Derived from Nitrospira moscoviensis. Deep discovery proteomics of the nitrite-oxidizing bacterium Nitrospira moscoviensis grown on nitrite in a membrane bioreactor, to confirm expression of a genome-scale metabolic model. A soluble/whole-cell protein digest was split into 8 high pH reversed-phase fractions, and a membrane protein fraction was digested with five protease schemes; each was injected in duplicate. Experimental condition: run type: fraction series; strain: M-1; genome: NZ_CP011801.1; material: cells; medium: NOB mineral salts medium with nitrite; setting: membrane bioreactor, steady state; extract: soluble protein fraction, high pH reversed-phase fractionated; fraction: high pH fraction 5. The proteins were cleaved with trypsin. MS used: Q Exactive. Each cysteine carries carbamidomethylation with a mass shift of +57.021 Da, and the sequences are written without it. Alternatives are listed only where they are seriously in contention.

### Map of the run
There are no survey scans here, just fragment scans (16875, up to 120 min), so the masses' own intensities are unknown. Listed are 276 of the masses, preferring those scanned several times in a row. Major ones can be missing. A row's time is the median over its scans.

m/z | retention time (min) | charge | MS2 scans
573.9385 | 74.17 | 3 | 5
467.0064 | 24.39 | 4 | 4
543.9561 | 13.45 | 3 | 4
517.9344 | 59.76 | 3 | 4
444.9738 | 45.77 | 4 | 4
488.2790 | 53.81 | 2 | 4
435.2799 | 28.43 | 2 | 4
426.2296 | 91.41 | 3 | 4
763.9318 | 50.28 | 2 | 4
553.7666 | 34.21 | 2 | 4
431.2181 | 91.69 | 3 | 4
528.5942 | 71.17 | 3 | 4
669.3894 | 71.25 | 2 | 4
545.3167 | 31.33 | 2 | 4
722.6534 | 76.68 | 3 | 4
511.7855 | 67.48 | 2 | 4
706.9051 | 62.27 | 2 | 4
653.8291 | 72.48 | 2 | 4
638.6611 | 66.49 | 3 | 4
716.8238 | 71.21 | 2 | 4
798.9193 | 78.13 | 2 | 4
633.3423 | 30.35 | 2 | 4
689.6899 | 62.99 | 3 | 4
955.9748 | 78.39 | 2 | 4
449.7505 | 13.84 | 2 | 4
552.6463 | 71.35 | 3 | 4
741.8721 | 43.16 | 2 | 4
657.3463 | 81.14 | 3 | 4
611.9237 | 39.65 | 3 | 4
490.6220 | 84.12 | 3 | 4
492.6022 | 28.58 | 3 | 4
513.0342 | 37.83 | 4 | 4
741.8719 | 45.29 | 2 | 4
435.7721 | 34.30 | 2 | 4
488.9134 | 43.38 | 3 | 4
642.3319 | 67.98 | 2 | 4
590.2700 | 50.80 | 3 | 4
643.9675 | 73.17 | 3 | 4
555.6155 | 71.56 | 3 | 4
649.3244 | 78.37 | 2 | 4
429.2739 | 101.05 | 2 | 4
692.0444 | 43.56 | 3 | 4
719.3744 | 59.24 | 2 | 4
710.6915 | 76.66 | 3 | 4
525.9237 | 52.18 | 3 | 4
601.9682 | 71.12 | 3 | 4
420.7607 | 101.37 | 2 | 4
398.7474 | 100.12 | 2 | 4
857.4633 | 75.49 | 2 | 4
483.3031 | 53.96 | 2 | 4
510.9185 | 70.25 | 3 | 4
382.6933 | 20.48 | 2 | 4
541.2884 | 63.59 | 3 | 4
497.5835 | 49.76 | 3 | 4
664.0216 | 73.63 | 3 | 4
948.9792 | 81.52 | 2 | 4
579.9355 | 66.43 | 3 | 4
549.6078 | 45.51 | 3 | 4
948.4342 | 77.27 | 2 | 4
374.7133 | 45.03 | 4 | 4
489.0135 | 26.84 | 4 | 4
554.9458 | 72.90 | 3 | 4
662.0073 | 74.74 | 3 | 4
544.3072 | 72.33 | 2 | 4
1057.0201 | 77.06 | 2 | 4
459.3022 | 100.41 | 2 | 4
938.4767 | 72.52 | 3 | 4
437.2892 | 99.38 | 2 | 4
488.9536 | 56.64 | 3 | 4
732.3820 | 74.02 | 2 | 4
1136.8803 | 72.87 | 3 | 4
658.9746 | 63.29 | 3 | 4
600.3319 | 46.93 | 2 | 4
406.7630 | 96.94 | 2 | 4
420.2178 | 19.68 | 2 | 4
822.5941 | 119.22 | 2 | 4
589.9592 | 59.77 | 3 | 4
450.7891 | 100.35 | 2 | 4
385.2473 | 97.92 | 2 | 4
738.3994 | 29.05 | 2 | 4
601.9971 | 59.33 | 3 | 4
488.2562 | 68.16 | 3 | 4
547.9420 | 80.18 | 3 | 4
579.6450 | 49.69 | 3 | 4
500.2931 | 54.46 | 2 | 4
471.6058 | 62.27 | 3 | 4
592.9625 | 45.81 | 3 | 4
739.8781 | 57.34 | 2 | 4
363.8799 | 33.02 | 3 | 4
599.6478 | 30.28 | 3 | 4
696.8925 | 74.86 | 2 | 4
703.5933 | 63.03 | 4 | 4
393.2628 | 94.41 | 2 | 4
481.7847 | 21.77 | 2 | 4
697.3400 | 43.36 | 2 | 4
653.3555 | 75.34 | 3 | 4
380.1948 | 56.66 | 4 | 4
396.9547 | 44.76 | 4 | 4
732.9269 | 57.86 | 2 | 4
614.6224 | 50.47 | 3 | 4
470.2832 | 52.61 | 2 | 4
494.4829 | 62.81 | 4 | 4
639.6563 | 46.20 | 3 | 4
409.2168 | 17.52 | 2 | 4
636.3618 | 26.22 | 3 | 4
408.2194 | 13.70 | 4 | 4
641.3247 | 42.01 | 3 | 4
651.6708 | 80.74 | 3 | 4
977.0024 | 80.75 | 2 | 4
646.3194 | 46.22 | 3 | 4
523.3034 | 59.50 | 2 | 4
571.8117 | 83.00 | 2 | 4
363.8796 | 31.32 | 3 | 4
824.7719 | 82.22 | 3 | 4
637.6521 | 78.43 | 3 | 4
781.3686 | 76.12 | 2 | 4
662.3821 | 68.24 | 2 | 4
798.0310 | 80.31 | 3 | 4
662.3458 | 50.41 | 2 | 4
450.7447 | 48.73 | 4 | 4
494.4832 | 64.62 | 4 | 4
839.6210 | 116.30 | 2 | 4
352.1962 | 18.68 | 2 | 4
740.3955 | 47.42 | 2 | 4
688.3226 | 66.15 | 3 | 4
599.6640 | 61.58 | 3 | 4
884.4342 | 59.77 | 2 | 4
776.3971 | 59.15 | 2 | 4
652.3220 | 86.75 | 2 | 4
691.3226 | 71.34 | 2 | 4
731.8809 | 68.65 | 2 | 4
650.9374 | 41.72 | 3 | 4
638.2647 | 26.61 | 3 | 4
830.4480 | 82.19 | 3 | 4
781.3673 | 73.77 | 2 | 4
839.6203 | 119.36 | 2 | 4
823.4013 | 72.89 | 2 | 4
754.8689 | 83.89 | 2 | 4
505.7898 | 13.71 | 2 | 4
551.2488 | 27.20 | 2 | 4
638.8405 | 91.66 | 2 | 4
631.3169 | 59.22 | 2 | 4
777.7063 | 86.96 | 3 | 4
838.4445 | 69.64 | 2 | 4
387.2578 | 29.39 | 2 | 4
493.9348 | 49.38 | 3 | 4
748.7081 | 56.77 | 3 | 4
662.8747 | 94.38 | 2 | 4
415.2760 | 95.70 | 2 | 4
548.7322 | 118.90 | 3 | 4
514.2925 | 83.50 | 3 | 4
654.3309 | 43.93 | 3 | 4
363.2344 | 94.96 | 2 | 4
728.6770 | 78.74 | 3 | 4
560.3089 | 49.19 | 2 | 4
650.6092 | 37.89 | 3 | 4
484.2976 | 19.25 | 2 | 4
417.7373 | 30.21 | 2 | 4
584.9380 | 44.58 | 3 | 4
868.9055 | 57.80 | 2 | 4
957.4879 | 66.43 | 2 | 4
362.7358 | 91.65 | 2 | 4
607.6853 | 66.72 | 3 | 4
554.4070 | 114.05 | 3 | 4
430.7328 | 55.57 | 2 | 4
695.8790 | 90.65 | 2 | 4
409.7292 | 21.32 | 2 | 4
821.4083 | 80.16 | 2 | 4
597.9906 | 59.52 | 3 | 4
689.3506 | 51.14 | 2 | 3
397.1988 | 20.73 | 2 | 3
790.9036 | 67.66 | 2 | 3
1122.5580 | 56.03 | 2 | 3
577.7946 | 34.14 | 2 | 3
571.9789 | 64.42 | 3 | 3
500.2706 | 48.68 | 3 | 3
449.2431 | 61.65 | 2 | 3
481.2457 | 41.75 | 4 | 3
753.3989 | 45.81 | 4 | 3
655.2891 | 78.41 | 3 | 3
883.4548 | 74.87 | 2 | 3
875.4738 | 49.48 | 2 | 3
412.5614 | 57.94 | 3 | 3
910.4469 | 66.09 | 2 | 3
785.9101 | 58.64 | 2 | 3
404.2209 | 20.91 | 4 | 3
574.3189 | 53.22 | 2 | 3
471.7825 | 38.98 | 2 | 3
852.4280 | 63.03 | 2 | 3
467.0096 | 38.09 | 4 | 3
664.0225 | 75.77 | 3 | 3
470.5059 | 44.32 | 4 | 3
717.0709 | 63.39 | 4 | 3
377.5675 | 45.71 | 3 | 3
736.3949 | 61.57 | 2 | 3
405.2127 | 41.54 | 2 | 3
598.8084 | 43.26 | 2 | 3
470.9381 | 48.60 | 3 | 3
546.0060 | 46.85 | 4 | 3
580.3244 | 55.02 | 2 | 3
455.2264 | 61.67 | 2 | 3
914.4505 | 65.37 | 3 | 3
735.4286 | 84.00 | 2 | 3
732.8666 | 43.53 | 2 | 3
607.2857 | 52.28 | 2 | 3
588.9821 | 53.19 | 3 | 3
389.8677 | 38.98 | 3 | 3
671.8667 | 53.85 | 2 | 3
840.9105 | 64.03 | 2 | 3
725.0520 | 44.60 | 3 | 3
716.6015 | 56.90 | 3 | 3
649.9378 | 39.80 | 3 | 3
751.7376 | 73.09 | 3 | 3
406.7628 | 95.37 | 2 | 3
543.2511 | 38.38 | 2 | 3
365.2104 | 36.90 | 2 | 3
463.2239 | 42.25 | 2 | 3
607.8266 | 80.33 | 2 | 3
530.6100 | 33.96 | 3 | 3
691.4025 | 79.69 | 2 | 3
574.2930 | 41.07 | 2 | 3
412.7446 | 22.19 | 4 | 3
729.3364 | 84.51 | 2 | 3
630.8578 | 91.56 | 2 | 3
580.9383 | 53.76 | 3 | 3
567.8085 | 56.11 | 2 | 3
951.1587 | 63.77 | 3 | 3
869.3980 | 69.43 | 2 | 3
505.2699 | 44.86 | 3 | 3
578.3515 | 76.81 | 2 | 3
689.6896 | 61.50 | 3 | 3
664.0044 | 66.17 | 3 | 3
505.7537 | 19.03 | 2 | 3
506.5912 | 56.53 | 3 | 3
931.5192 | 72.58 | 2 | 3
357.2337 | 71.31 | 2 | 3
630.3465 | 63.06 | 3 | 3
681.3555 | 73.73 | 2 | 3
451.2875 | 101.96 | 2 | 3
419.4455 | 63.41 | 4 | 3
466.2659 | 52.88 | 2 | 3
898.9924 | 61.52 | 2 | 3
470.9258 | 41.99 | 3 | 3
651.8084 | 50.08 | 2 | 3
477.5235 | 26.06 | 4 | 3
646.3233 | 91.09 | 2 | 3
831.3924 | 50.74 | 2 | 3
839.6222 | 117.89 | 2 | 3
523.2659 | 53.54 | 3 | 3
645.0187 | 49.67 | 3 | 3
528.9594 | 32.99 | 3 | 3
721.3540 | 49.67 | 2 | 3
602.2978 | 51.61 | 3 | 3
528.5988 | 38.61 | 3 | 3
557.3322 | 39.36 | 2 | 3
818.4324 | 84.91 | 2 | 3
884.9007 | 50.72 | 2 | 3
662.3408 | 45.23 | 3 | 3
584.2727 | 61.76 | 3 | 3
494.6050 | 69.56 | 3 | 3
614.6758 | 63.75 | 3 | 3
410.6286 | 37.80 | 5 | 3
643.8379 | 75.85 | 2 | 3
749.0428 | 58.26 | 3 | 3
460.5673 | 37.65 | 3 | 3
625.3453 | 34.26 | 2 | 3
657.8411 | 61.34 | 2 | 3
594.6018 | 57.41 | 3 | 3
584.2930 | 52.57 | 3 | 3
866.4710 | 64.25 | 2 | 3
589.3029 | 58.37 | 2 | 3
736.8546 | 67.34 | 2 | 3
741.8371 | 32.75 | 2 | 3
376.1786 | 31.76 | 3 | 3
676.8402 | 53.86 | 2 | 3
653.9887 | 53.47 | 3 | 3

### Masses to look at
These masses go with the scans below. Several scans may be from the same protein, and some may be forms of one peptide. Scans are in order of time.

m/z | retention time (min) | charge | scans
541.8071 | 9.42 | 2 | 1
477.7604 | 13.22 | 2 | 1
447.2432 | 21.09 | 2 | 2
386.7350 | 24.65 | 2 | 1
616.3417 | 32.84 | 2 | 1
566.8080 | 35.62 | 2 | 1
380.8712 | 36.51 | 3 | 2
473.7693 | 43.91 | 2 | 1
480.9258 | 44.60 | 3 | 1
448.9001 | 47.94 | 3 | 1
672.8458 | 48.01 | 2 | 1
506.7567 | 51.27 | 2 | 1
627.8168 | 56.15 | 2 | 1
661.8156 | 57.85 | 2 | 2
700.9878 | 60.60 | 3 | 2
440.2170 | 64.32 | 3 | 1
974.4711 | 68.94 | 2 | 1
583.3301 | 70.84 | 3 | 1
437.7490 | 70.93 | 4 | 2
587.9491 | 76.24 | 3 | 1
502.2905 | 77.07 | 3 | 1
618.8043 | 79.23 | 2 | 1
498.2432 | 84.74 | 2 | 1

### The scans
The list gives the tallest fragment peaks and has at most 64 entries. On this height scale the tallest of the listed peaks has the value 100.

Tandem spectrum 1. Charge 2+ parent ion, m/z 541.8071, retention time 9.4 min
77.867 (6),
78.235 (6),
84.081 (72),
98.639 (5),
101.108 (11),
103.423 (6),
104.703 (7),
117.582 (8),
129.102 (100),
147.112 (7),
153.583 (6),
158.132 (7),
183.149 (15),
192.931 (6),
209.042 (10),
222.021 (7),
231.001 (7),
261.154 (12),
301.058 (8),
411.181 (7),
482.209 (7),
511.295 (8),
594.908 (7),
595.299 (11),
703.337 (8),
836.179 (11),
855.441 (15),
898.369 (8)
Identified fragments: y_1 +K at 147.11; y_2 +N at 261.15; y_4 +HI at 511.30; y_7 +ALC at 855.44; y_1-H2O at 129.10; a_1 at 101.11; imm K-NH3 at 84.08
Proposed peptides:
  KVALCHINK, fairly high
From: YokE-like PH domain-containing protein (NITMOv2_0928, A0A0K2G9U2)

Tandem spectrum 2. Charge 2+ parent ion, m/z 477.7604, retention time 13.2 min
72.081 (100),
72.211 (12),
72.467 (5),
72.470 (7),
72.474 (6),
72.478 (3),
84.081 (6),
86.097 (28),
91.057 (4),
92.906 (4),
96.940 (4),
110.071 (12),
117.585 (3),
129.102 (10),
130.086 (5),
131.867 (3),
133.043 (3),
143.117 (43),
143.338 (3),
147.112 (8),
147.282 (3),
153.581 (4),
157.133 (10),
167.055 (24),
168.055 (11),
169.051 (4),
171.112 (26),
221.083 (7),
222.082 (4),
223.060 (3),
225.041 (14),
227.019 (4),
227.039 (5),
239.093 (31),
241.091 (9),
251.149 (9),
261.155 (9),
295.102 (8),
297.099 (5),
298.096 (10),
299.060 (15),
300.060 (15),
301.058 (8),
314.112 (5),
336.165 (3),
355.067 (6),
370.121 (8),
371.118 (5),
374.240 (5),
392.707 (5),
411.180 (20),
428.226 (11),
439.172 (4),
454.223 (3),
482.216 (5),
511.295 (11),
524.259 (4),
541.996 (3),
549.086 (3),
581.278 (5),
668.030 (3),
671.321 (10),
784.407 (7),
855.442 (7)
Against scan 1, this peptide measures about 128.09 Da lighter. The peaks in common include that scan's y_1, y_2, y_4 and y_7.
Identified fragments: y_1 +K at 147.11; y_2 +N at 261.16; y_3 +I at 374.24; y_4 +H at 511.30; y_5 +C at 671.32; y_5 2+ at 336.17; y_6 +L at 784.41; y_6 2+ at 392.71; y_7 +A at 855.44; y_7 2+ at 428.23; b_2 +VA at 171.11; b_5 +LCH at 581.28; y_1-H2O at 129.10; y_1-NH3 at 130.09; a_2 at 143.12; internal HI at 251.15; internal CH at 298.10; internal LCH at 411.18; internal ALCH at 482.22; internal LCHI at 524.26; imm V at 72.08; imm K-NH3 at 84.08; imm L/I at 86.10; imm H at 110.07; imm C(cam) at 133.04
Proposed peptides:
  VALCHINK, high
From: YokE-like PH domain-containing protein (NITMOv2_0928, A0A0K2G9U2)

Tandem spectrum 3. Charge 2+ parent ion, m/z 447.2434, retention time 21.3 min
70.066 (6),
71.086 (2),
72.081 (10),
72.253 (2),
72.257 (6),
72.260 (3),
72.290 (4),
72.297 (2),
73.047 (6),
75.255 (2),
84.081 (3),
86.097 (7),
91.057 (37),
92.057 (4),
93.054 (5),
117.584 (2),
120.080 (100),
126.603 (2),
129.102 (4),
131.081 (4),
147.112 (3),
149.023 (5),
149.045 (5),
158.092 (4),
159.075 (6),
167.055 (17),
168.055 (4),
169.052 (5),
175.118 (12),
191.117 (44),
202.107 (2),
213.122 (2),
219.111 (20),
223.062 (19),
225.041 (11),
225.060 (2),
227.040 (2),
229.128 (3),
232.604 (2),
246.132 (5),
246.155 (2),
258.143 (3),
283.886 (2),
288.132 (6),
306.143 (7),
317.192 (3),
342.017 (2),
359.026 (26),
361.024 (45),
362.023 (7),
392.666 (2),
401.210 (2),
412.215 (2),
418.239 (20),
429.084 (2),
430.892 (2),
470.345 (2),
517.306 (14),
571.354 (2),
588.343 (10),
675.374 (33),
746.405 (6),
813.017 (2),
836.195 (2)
Identified fragments: y_1 +R at 175.12; y_2 +A at 246.16; y_3 +A at 317.19; y_4 +T at 418.24; y_5 +V at 517.31; y_6 +A at 588.34; y_7 +S at 675.37; y_8 +A at 746.41; b_2 +FA at 219.11; b_3 +S at 306.14; y_1-NH3 at 158.09; y_2-NH3 at 229.13; y_4-NH3 at 401.21; b_3-H2O at 288.13; a_2 at 191.12; internal AS-CO at 131.08; internal AS at 159.08; internal SAV at 258.14; imm V at 72.08; imm F at 120.08
Proposed peptides:
  FASAVTAAR, high
From: YokE-like PH domain-containing protein (NITMOv2_0928, A0A0K2G9U2)

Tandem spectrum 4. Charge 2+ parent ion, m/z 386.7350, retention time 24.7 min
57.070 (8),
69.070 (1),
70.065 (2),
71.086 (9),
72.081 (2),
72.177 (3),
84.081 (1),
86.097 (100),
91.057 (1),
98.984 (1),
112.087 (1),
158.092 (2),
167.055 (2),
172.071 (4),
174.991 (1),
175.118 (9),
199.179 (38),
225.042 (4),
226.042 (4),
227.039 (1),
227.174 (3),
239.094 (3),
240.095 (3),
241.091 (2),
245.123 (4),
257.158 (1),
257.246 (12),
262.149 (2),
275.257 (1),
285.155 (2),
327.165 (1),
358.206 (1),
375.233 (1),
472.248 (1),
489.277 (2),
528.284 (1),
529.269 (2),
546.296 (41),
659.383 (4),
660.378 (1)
Identified fragments: y_1 +R at 175.12; y_2 +S at 262.15; y_3 +L at 375.23; y_4 +N at 489.28; y_5 +G at 546.30; y_6 +I at 659.38; b_2 +LI at 227.17; y_1-NH3 at 158.09; y_2-NH3 at 245.12; y_3-NH3 at 358.21; y_4-NH3 at 472.25; y_5-H2O at 528.28; y_5-NH3 at 529.27; a_2 at 199.18; internal GN at 172.07; internal IGN at 285.16; imm L/I at 86.10; imm R-NH3 at 112.09
Proposed peptides:
  LIGNLSR, high
From: ABC-type transport system, ATPase component (NITMOv2_1175, A0A0K2G9F7)

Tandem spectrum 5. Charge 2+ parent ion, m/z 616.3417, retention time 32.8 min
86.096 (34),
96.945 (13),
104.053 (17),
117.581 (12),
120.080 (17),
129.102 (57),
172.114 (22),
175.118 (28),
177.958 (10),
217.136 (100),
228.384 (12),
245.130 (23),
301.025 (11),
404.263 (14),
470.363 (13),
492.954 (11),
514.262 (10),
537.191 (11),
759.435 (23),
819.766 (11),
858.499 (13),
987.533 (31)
Identified fragments: y_1 +R at 175.12; y_3 +TK at 404.26; y_6 +QNI at 759.44; y_7 +V at 858.50; y_8 +E at 987.53; b_2 +MI at 245.13; a_2 at 217.14; imm L/I at 86.10; imm M at 104.05
Proposed peptides:
  MIEVQNITKR, high
From: ABC-type transport system, ATPase component (NITMOv2_1175, A0A0K2G9F7)

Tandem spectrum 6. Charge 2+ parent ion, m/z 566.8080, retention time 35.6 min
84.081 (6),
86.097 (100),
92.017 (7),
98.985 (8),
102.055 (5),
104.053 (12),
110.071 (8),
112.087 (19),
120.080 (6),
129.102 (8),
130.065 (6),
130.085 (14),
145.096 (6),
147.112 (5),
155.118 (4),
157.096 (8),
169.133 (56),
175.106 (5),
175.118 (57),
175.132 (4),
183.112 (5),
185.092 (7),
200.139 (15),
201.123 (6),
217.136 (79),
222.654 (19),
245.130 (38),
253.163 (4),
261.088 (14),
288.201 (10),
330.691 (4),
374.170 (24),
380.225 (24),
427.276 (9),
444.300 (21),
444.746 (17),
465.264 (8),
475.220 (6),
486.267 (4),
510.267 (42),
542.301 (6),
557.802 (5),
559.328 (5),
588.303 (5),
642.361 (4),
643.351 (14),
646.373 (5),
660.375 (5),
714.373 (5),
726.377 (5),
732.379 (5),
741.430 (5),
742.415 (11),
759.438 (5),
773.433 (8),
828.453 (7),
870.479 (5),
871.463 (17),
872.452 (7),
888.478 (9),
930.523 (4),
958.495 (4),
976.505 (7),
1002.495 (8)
Identified fragments: y_1 +R at 175.12; y_3 +LR at 444.30; y_4 +D at 559.33; y_5 +T at 660.38; y_5 2+ at 330.69; y_6 +V at 759.44; y_6 2+ at 380.23; y_7 +E at 888.48; y_7 2+ at 444.75; y_8 2+ +M at 510.27; b_2 +IM at 245.13; b_3 +E at 374.17; b_8 at 958.50; y_3-NH3 at 427.28; y_4-NH3 at 542.30; y_5-H2O at 642.36; y_5-NH3 at 643.35; y_6-H2O at 741.43; y_6-NH3 at 742.42; y_7-H2O at 870.48; y_7-NH3 at 871.46; y_8-NH3 at 1002.50; a_2 at 217.14; p-H2O 2+ at 557.80; internal VT-H2O at 183.11; internal VT at 201.12; internal ME at 261.09; internal TDLR at 486.27; imm L/I at 86.10; imm E at 102.06; imm M at 104.05; imm R-NH3 at 112.09
Proposed peptides:
  IMEVTDLRR, high
From: Uncharacterized protein (NITMOv2_0848, A0A0K2G8J3)

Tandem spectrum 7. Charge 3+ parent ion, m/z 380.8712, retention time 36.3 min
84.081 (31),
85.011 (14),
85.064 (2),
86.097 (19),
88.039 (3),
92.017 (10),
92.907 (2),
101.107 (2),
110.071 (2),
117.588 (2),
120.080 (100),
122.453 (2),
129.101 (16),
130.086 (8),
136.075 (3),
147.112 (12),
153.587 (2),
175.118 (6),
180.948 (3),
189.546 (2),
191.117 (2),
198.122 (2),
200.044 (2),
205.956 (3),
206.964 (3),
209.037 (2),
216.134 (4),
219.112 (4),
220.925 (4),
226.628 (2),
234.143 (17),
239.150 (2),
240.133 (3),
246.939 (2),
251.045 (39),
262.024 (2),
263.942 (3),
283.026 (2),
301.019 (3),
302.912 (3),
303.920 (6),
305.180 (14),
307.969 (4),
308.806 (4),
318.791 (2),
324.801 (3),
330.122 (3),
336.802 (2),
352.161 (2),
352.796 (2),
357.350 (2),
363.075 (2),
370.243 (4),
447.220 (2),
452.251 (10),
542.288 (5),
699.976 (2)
Identified fragments: y_1 +K at 147.11; y_2 +S at 234.14; y_3 +A at 305.18; y_4 +F at 452.25; y_4 2+ at 226.63; b_3 +KQL at 370.24; b_5 +DG at 542.29; y_1-H2O at 129.10; y_1-NH3 at 130.09; y_2-H2O at 216.13; b_2-H2O at 239.15; b_2-NH3 at 240.13; b_2-H2O 2+ at 120.08; a_1 at 101.11; internal FA-CO at 191.12; internal FA at 219.11; imm K-NH3 at 84.08; imm L/I at 86.10; imm D at 88.04
Proposed peptides:
  KQLDGFFASK, high
From: AmmeMemoRadiSam system protein B (NITMOv2_3296, A0A0K2GFQ7)

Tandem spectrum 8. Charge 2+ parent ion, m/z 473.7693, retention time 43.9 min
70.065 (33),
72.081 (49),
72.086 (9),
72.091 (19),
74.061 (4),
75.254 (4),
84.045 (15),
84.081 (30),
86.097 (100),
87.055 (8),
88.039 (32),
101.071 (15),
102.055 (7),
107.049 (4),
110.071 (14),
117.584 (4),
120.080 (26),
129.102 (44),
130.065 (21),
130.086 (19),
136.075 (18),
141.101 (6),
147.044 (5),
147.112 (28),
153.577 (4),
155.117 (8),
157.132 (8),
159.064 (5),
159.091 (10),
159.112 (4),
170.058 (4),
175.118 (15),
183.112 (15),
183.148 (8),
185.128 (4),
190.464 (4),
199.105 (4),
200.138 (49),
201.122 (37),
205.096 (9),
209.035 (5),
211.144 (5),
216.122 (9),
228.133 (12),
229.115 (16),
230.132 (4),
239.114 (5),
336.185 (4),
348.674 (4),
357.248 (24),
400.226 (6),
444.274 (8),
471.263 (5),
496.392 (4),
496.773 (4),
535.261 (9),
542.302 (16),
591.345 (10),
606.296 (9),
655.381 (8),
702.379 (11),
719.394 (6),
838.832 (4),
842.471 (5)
Identified fragments: y_1 +K at 147.11; y_3 +PI at 357.25; y_4 +S at 444.27; y_5 +F at 591.35; y_6 +Q at 719.39; b_2 +NL at 228.13; y_1-H2O at 129.10; y_1-NH3 at 130.09; y_6-NH3 at 702.38; a_1 at 87.06; a_2 at 200.14; imm P at 70.07; imm Q-NH3 at 84.05; imm K-NH3 at 84.08; imm L/I at 86.10; imm Q at 101.07; imm F at 120.08
Proposed peptides:
  NLQFSPIK, high
From: AmmeMemoRadiSam system protein B (NITMOv2_3296, A0A0K2GFQ7)

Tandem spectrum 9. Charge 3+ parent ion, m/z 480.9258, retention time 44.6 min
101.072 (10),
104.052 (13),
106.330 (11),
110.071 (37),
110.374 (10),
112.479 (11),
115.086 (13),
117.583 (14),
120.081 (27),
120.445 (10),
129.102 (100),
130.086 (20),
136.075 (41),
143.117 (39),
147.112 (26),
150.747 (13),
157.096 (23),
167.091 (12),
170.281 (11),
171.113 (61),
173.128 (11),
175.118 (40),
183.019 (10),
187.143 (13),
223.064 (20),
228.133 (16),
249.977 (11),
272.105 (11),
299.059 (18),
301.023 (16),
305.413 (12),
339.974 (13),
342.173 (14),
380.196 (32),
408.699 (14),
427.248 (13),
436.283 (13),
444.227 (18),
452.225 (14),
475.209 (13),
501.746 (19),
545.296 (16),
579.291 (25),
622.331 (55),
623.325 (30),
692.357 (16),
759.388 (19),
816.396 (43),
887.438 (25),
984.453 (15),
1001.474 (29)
Identified fragments: y_1 +R at 175.12; y_3 +NY at 452.23; y_5 +GL at 622.33; y_6 +H at 759.39; y_6 2+ at 380.20; y_7 +G at 816.40; y_8 +A at 887.44; y_8 2+ at 444.23; y_9 +N at 1001.47; y_11 2+ +GV at 579.29; b_2 +LG at 171.11; y_9-NH3 at 984.45; a_2 at 143.12; internal GV-CO at 129.10; internal GV at 157.10; internal LN at 228.13; internal GVNA at 342.17; imm H at 110.07; imm Y at 136.08
Proposed peptides:
  LGIGVNAGHGLNYR, high
From: Pyridoxine 5'-phosphate synthase (pdxJ, A0A0K2GIY9)

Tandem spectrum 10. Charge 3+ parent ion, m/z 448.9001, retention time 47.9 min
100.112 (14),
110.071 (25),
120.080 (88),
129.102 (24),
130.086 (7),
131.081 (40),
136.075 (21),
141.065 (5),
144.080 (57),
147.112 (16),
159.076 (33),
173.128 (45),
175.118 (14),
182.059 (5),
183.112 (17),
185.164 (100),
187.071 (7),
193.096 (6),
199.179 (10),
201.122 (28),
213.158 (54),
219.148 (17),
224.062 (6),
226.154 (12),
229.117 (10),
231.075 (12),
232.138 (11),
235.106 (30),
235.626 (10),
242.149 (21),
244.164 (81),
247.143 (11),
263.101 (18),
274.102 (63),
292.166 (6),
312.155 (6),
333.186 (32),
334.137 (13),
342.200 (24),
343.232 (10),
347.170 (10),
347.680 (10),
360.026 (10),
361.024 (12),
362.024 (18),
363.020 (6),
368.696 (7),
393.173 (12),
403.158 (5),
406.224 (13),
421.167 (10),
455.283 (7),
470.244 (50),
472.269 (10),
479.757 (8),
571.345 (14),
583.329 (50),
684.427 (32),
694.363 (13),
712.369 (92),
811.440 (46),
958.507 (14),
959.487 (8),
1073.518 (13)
Identified fragments: y_1 +R at 175.12; y_2 +G at 232.14; y_3 +T at 333.19; y_4 +H at 470.24; y_4 2+ at 235.63; y_5 +L at 583.33; y_5 2+ at 292.17; y_6 +E at 712.37; y_7 +V at 811.44; y_7 2+ at 406.22; y_8 +F at 958.51; y_8 2+ at 479.76; b_2 +IS at 201.12; y_6-H2O at 694.36; y_6-H2O 2+ at 347.68; b_2-H2O at 183.11; a_2 at 173.13; a_3 at 244.16; internal SA-CO at 131.08; internal SA-H2O at 141.07; internal SA at 159.08; internal AD at 187.07; internal FV-CO at 219.15; internal VE at 229.12; internal DF-CO at 235.11; internal FV at 247.14; internal DF at 263.10; internal SAD at 274.10; internal ADF at 334.14; internal VEL at 342.20; internal SADF at 421.17; imm H at 110.07; imm F at 120.08
Proposed peptides:
  ISADFVELHTGR, high
From: Pyridoxine 5'-phosphate synthase (pdxJ, A0A0K2GIY9)

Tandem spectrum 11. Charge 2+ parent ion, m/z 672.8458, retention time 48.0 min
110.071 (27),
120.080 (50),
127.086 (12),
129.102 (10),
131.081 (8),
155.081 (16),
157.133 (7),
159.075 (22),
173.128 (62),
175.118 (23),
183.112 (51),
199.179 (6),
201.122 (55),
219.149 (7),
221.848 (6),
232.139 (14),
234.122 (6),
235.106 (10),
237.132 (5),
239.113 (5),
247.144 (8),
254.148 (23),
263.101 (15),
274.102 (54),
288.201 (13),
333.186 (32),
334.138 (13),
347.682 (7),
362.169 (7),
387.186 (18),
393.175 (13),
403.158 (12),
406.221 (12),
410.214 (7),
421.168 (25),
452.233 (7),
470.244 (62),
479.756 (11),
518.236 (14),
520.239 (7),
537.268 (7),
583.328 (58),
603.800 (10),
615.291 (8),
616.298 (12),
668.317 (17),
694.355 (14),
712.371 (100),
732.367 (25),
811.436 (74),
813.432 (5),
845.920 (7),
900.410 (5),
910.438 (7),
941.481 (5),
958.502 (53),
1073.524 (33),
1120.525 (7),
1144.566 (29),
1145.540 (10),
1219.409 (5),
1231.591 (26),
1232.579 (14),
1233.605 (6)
Same neutral mass as scan 10, in a different charge state and at about the same time. Shared peaks include scan 10's y_3, y_4, y_5, y_6, y_7, y_7 2+, y_8 and y_8 2+.
Identified fragments: y_1 +R at 175.12; y_2 +G at 232.14; y_3 +T at 333.19; y_4 +H at 470.24; y_5 +L at 583.33; y_6 +E at 712.37; y_7 +V at 811.44; y_7 2+ at 406.22; y_8 +F at 958.50; y_8 2+ at 479.76; y_9 +D at 1073.52; y_9 2+ at 537.27; y_10 +A at 1144.57; y_11 +S at 1231.59; y_11 2+ at 616.30; b_2 +IS at 201.12; b_4 +AD at 387.19; y_4-H2O at 452.23; y_6-H2O at 694.36; y_6-H2O 2+ at 347.68; y_8-NH3 at 941.48; b_2-H2O at 183.11; b_3-H2O at 254.15; a_2 at 173.13; internal SA-CO at 131.08; internal SA at 159.08; internal FV-CO at 219.15; internal DF-CO at 235.11; internal HT at 239.11; internal FV at 247.14; internal DF at 263.10; internal SAD at 274.10; internal ADF at 334.14; internal DFV at 362.17; internal SADF at 421.17; imm H at 110.07; imm F at 120.08
Proposed peptides:
  ISADFVELHTGR, high
From: Pyridoxine 5'-phosphate synthase (pdxJ, A0A0K2GIY9)

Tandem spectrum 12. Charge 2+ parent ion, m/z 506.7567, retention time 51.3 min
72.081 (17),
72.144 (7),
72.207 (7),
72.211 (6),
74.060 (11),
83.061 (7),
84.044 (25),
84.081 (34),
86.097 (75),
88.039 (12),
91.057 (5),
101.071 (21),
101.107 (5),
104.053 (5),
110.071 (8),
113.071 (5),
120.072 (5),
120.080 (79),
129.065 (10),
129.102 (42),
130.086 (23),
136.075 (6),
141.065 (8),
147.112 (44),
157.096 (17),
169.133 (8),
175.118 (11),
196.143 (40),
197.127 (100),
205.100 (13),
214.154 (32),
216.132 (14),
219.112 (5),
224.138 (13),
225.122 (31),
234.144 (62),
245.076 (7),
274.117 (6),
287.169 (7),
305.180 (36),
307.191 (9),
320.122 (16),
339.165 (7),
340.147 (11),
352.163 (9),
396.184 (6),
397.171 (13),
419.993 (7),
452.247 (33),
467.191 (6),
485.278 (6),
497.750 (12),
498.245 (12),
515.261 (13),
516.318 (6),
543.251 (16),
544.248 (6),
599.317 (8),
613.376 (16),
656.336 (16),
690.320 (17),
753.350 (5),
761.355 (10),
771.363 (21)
Against scan 7, this peptide measures about 128.09 Da lighter. Shared peaks include that scan's y_1, y_2, y_3 and y_4.
Identified fragments: y_1 +K at 147.11; y_2 +S at 234.14; y_3 +A at 305.18; y_4 +F at 452.25; y_5 +F at 599.32; y_6 +G at 656.34; y_7 +D at 771.36; y_1-H2O at 129.10; y_1-NH3 at 130.09; y_2-H2O at 216.13; y_3-H2O at 287.17; y_7-H2O at 753.35; b_2-H2O at 224.14; b_2-NH3 at 225.12; b_3-H2O at 339.17; b_3-NH3 at 340.15; b_4-H2O at 396.18; b_4-NH3 at 397.17; b_5-H2O at 543.25; b_6-H2O at 690.32; b_7-H2O at 761.36; a_1 at 101.07; a_2 at 214.15; p-H2O 2+ at 497.75; p-NH3 2+ at 498.25; internal FA at 219.11; internal DGF at 320.12; internal GFF at 352.16; internal DGFF at 467.19; imm Q-NH3 at 84.04; imm K-NH3 at 84.08; imm L/I at 86.10; imm D at 88.04; imm K at 101.11; imm F at 120.08
Proposed peptides:
  QLDGFFASK, high
From: AmmeMemoRadiSam system protein B (NITMOv2_3296, A0A0K2GFQ7)

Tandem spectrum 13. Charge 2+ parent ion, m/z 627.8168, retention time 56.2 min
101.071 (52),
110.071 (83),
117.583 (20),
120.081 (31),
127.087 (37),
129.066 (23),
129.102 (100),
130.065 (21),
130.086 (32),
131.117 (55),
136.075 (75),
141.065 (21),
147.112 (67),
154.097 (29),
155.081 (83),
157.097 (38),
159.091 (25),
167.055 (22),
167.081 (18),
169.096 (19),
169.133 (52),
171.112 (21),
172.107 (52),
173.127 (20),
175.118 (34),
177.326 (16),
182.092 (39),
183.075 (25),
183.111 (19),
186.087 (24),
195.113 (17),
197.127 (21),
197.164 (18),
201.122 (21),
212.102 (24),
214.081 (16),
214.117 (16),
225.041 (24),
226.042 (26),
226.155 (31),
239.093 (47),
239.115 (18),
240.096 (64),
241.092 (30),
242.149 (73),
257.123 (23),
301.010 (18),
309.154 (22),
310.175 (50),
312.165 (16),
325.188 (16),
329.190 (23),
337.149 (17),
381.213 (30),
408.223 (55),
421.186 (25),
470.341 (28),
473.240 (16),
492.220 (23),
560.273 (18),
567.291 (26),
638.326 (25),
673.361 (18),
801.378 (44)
Identified fragments: y_1 +K at 147.11; y_2 +Y at 310.18; y_3 +A at 381.21; y_4 +W at 567.29; y_5 +A at 638.33; b_3 +QAG at 257.12; y_1-H2O at 129.10; y_1-NH3 at 130.09; b_2-H2O at 182.09; b_2-NH3 at 183.08; b_3-H2O at 239.12; b_3-NH3 at 240.10; b_4-NH3 at 337.15; a_1 at 101.07; a_2 at 172.11; internal AGPV at 325.19; internal YAW at 421.19; internal YAWA at 492.22; imm Y at 136.08; imm W at 159.09
Proposed peptides:
  QAGPVYAWAYK selected as M+1, high
From: AmmeMemoRadiSam system protein B (NITMOv2_3296, A0A0K2GFQ7)

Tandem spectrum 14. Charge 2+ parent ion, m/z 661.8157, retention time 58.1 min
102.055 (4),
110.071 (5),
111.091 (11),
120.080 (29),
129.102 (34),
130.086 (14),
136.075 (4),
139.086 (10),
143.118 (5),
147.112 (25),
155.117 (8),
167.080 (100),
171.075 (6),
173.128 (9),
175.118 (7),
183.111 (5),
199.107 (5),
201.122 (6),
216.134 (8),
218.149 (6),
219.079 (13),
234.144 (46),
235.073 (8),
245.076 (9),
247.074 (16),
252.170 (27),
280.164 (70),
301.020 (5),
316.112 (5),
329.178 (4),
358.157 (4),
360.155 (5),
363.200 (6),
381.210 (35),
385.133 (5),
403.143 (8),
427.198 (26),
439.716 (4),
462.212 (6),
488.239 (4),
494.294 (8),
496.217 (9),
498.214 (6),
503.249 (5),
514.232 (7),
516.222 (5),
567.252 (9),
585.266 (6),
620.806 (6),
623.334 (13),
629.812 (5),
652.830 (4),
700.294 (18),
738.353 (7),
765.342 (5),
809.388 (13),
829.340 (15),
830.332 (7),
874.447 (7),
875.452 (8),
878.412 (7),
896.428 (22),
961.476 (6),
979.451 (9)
Identified fragments: y_1 +K at 147.11; y_2 +S at 234.14; y_3 +F at 381.21; y_4 +I at 494.29; y_5 +E at 623.33; y_6 +D at 738.35; y_7 +A at 809.39; y_8 +S at 896.43; b_4 at 427.20; b_5 +S at 514.23; b_6 +A at 585.27; b_7 +D at 700.29; b_8 +E at 829.34; y_1-H2O at 129.10; y_1-NH3 at 130.09; y_2-H2O at 216.13; y_3-H2O at 363.20; y_8-H2O at 878.41; y_8-H2O 2+ at 439.72; b_5-H2O at 496.22; b_6-H2O at 567.25; internal MS at 219.08; internal DE at 245.08; internal ADE at 316.11; internal DEI at 358.16; internal SADE at 403.14; imm E at 102.06; imm F at 120.08
Proposed peptides:
  (fo)-PGLMSADEIFSK, fairly high
From: YokE-like PH domain-containing protein (NITMOv2_0928, A0A0K2G9U2)

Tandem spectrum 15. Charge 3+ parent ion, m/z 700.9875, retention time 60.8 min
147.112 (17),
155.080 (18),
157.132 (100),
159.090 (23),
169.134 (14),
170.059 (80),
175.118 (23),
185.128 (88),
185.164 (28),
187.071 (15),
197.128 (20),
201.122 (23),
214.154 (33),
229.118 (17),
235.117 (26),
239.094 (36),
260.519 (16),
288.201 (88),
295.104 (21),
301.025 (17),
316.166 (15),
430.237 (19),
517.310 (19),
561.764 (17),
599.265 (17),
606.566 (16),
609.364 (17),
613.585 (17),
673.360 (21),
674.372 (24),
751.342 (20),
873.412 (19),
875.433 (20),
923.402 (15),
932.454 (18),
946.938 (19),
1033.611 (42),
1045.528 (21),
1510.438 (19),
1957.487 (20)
Identified fragments: -
Proposed peptides: no reliable match

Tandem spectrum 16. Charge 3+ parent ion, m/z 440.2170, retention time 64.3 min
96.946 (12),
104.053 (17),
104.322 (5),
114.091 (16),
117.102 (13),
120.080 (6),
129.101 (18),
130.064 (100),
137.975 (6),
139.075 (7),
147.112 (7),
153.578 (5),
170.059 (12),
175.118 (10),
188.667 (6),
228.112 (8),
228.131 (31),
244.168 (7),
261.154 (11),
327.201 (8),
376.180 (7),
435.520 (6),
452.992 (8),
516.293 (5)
Identified fragments: y_1 +K at 147.11; y_2 +N at 261.15; y_3 +D at 376.18; b_2 +VQ at 228.13; b_3 +V at 327.20; y_1-H2O at 129.10; imm M at 104.05
Proposed peptides:
  VQVIDAMWDNK, high
From: YokE-like PH domain-containing protein (NITMOv2_0928, A0A0K2G9U2)

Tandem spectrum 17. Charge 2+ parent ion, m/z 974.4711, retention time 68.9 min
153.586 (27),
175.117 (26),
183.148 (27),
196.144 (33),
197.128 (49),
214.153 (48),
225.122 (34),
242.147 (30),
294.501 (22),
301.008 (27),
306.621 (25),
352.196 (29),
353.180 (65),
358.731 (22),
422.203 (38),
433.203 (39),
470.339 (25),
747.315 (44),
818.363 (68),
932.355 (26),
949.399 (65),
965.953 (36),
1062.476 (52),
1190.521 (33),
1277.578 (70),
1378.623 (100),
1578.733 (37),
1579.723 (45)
Identified fragments: y_1 +R at 175.12; y_3 +EE at 433.20; y_6 +AQD at 747.32; y_7 +A at 818.36; y_8 +M at 949.40; y_9 +L at 1062.48; y_10 +Q at 1190.52; y_11 +S at 1277.58; y_12 +T at 1378.62; y_14 +SL at 1578.73; b_2 +QL at 242.15; y_8-NH3 at 932.36; b_2-NH3 at 225.12; b_3-H2O at 352.20; b_3-NH3 at 353.18; a_2 at 214.15; p-NH3 2+ at 965.95; y_14 M+1 at 1579.72
Proposed peptides:
  QLQSLTSQLMAAQDEER, high
From: Oxygen sensor histidine kinase NreB (NITMOv2_4037, A0A0K2GHM4)

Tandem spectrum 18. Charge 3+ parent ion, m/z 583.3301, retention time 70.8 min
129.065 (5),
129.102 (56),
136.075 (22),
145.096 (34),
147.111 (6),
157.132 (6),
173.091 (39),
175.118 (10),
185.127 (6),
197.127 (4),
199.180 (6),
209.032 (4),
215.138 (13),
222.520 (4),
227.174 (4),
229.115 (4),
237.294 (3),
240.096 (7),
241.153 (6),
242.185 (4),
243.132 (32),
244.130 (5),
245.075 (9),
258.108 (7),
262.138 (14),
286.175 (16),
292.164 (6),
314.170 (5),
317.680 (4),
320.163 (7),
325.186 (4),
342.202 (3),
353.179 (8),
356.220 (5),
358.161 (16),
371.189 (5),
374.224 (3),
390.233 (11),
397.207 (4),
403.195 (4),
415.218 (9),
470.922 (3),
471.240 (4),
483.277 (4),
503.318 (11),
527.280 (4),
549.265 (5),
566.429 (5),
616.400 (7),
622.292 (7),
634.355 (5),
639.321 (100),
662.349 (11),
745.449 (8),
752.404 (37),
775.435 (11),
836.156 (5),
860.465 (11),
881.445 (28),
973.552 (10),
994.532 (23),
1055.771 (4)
Identified fragments: y_1 +K at 147.11; y_2 +D at 262.14; y_3 +K at 390.23; y_4 +L at 503.32; y_5 +L at 616.40; y_6 +E at 745.45; y_7 +D at 860.47; y_8 +L at 973.55; b_2 +YK at 292.16; b_4 +EQ at 549.27; b_5 +L at 662.35; b_6 +I at 775.44; y_1-H2O at 129.10; y_2-H2O at 244.13; b_3-H2O at 403.20; a_5 at 634.36; imm Y at 136.08
Proposed peptides:
  YKEQLILDELLKDK, high
From: peptidylprolyl isomerase (NITMOv2_4628, A0A0K2GJH1)

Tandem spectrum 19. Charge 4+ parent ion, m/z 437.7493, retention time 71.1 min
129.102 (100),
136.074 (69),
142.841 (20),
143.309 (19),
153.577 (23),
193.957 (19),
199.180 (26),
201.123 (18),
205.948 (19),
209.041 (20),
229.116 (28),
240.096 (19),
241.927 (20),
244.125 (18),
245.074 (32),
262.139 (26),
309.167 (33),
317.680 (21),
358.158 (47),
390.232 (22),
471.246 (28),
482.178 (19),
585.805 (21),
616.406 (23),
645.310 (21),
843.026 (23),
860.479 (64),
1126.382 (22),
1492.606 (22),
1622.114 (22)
Same neutral mass as scan 18, at another charge and at about the same time. Shared peaks include that scan's y_2, y_3, y_5 and y_7.
Identified fragments: y_2 +DK at 262.14; y_3 +K at 390.23; y_5 +LL at 616.41; y_7 +DE at 860.48; y_1-H2O at 129.10; y_2-H2O at 244.13; internal LDE at 358.16; internal ILDE at 471.25; imm Y at 136.07
Proposed peptides:
  YKEQLILDELLKDK, fairly high
From: peptidylprolyl isomerase (NITMOv2_4628, A0A0K2GJH1)

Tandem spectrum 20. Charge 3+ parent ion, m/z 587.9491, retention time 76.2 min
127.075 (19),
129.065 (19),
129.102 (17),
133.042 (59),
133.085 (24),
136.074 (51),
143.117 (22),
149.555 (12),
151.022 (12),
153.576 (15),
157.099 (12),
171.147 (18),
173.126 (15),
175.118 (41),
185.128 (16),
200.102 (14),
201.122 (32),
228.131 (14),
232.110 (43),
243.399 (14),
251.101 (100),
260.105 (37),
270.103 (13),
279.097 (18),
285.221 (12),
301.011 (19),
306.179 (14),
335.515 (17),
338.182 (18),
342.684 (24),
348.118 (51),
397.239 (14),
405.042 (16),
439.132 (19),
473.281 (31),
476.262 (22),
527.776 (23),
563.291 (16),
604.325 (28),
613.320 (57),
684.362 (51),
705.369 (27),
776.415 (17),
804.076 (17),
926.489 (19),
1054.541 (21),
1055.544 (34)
Identified fragments: y_1 +R at 175.12; y_4 +LGM at 476.26; y_5 +H at 613.32; y_6 +A at 684.36; y_6 2+ at 342.68; y_8 +EL at 926.49; y_10 +GA at 1054.54; y_10 2+ at 527.78; y_11 2+ +A at 563.29; b_2 +DY at 279.10; b_3 +C at 439.13; y_12-NH3 2+ at 604.33; a_2 at 251.10; internal AG at 129.07; internal LA at 185.13; internal AGA at 200.10; internal CV-CO at 232.11; internal CV at 260.11; imm C(cam) at 133.04; imm Y at 136.07
Proposed peptides:
  DYCVVAGAELAHLGMR, high
From: AmmeMemoRadiSam system protein B (NITMOv2_3296, A0A0K2GFQ7)

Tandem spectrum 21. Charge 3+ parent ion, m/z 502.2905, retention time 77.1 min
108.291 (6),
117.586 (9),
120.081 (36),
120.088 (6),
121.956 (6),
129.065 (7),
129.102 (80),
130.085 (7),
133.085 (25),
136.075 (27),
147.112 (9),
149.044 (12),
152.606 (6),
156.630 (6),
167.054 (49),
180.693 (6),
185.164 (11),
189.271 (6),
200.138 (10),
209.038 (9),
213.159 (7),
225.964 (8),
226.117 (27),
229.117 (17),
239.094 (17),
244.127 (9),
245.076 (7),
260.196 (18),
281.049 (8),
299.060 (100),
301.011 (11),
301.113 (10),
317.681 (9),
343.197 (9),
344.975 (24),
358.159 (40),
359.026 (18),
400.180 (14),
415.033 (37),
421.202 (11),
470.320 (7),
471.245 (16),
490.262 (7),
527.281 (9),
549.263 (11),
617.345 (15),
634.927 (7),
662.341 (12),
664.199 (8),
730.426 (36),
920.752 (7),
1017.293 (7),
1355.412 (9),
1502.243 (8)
Against scan 18, the neutral mass is about 243.12 Da lighter. Shared peaks include scan 18's b_4, b_5 and y_1. Moved by the same mass: that scan's y_4 to 260.20 (y_2 here), y_7 to 617.35 (y_5 here), y_8 to 730.43 (y_6 here).
Identified fragments: y_1 +K at 147.11; y_2 +L at 260.20; y_5 +DEL at 617.35; y_6 +L at 730.43; b_3 +YKE at 421.20; b_4 +Q at 549.26; b_5 +L at 662.34; y_1-H2O at 129.10; y_1-NH3 at 130.09; imm Y at 136.08
Proposed peptides:
  YKEQLILDELLK, high
From: peptidylprolyl isomerase (NITMOv2_4628, A0A0K2GJH1)

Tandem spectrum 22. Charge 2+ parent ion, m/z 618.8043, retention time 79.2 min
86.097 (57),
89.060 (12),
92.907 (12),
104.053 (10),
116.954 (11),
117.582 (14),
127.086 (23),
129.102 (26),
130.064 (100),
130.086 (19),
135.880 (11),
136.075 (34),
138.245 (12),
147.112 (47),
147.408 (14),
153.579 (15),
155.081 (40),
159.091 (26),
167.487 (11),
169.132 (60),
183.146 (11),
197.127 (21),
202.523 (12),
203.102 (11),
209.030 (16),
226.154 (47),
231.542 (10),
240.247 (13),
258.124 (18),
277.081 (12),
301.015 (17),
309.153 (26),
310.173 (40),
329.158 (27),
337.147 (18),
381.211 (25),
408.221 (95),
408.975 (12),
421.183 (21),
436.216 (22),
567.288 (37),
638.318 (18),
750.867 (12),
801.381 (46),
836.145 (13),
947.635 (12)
Identified fragments: y_1 +K at 147.11; y_2 +Y at 310.17; y_3 +A at 381.21; y_4 +W at 567.29; y_5 +A at 638.32; y_6 +Y at 801.38; b_4 at 337.15; b_5 +V at 436.22; y_1-H2O at 129.10; y_1-NH3 at 130.09; a_2 at 155.08; a_4 at 309.15; a_5 at 408.22; internal AWA at 329.16; internal YAW at 421.18; imm Y at 136.08; imm W at 159.09
Proposed peptides:
  (pyro)-QAGPVYAWAYK, high
From: AmmeMemoRadiSam system protein B (NITMOv2_3296, A0A0K2GFQ7)

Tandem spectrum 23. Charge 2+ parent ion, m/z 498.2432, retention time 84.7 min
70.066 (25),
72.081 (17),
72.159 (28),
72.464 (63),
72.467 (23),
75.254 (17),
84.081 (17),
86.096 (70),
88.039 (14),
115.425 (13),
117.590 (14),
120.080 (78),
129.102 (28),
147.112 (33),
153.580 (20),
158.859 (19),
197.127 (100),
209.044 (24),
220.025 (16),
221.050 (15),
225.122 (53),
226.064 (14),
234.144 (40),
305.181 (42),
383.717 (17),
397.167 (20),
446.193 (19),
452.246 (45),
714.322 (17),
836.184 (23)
Compared with scan 12, this peptide measures about 17.03 Da lighter. The peaks in common include scan 12's y_1, y_2, y_3 and y_4.
Identified fragments: y_1 +K at 147.11; y_2 +S at 234.14; y_3 +A at 305.18; y_4 +F at 452.25; b_2 +(pyro)-QL at 225.12; b_4 +DG at 397.17; y_1-H2O at 129.10; a_2 at 197.13; imm K-NH3 at 84.08; imm L/I at 86.10; imm D at 88.04; imm F at 120.08
Proposed peptides:
  (pyro)-QLDGFFASK, high
From: AmmeMemoRadiSam system protein B (NITMOv2_3296, A0A0K2GFQ7)

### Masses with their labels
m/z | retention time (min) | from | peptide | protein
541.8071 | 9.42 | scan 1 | KVALCHINK | YokE-like PH domain-containing protein (A0A0K2G9U2)
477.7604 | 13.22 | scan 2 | VALCHINK | YokE-like PH domain-containing protein (A0A0K2G9U2)
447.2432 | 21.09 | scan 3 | FASAVTAAR | YokE-like PH domain-containing protein (A0A0K2G9U2)
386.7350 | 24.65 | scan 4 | LIGNLSR | ABC-type transport system, ATPase component (A0A0K2G9F7)
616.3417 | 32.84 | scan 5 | MIEVQNITKR | ABC-type transport system, ATPase component (A0A0K2G9F7)
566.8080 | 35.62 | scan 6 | IMEVTDLRR | Uncharacterized protein (A0A0K2G8J3)
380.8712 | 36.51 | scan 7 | KQLDGFFASK | AmmeMemoRadiSam system protein B (A0A0K2GFQ7)
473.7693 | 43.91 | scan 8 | NLQFSPIK | AmmeMemoRadiSam system protein B (A0A0K2GFQ7)
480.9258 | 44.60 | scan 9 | LGIGVNAGHGLNYR | pdxJ
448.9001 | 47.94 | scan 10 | ISADFVELHTGR | pdxJ
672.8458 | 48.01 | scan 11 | ISADFVELHTGR | pdxJ
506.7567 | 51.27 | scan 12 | QLDGFFASK | AmmeMemoRadiSam system protein B (A0A0K2GFQ7)
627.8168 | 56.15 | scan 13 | QAGPVYAWAYK selected as M+1 | AmmeMemoRadiSam system protein B (A0A0K2GFQ7)
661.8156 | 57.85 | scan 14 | (fo)-PGLMSADEIFSK | YokE-like PH domain-containing protein (A0A0K2G9U2)
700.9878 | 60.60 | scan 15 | unknown | -
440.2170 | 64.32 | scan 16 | VQVIDAMWDNK | YokE-like PH domain-containing protein (A0A0K2G9U2)
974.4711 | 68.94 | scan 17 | QLQSLTSQLMAAQDEER | Oxygen sensor histidine kinase NreB (A0A0K2GHM4)
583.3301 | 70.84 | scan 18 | YKEQLILDELLKDK | peptidylprolyl isomerase (A0A0K2GJH1)
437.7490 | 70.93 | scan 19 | YKEQLILDELLKDK | peptidylprolyl isomerase (A0A0K2GJH1)
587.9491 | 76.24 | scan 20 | DYCVVAGAELAHLGMR | AmmeMemoRadiSam system protein B (A0A0K2GFQ7)
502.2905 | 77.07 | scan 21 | YKEQLILDELLK | peptidylprolyl isomerase (A0A0K2GJH1)
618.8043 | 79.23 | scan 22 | (pyro)-QAGPVYAWAYK | AmmeMemoRadiSam system protein B (A0A0K2GFQ7)
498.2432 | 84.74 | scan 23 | (pyro)-QLDGFFASK | AmmeMemoRadiSam system protein B (A0A0K2GFQ7)

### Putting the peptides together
- Scans 1, 2, 3, 14 and 16: 5 peptides of YokE-like PH domain-containing protein (NITMOv2_0928, A0A0K2G9U2). These scans cover residues 2-13, 48-56, 102-112 and 148-156 of its 160 residues.
- Scans 4 and 5: 2 peptides of ABC-type transport system, ATPase component (NITMOv2_1175, A0A0K2G9F7). These scans cover residues 1-10 and 129-135 of its 331 residues.
- Scans 7, 8, 12, 13, 20, 22 and 23: 5 peptides of AmmeMemoRadiSam system protein B (NITMOv2_3296, A0A0K2GFQ7). These scans cover residues 17-24, 136-145, 172-182 and 308-323 of its 414 residues.
- Scans 9, 10 and 11: 2 peptides of Pyridoxine 5'-phosphate synthase (pdxJ, A0A0K2GIY9). These scans cover residues 145-156 and 183-196 of its 237 residues.
- Scans 18, 19 and 21: 2 peptides of peptidylprolyl isomerase (NITMOv2_4628, A0A0K2GJH1). These scans cover residues 105-118 of its 292 residues.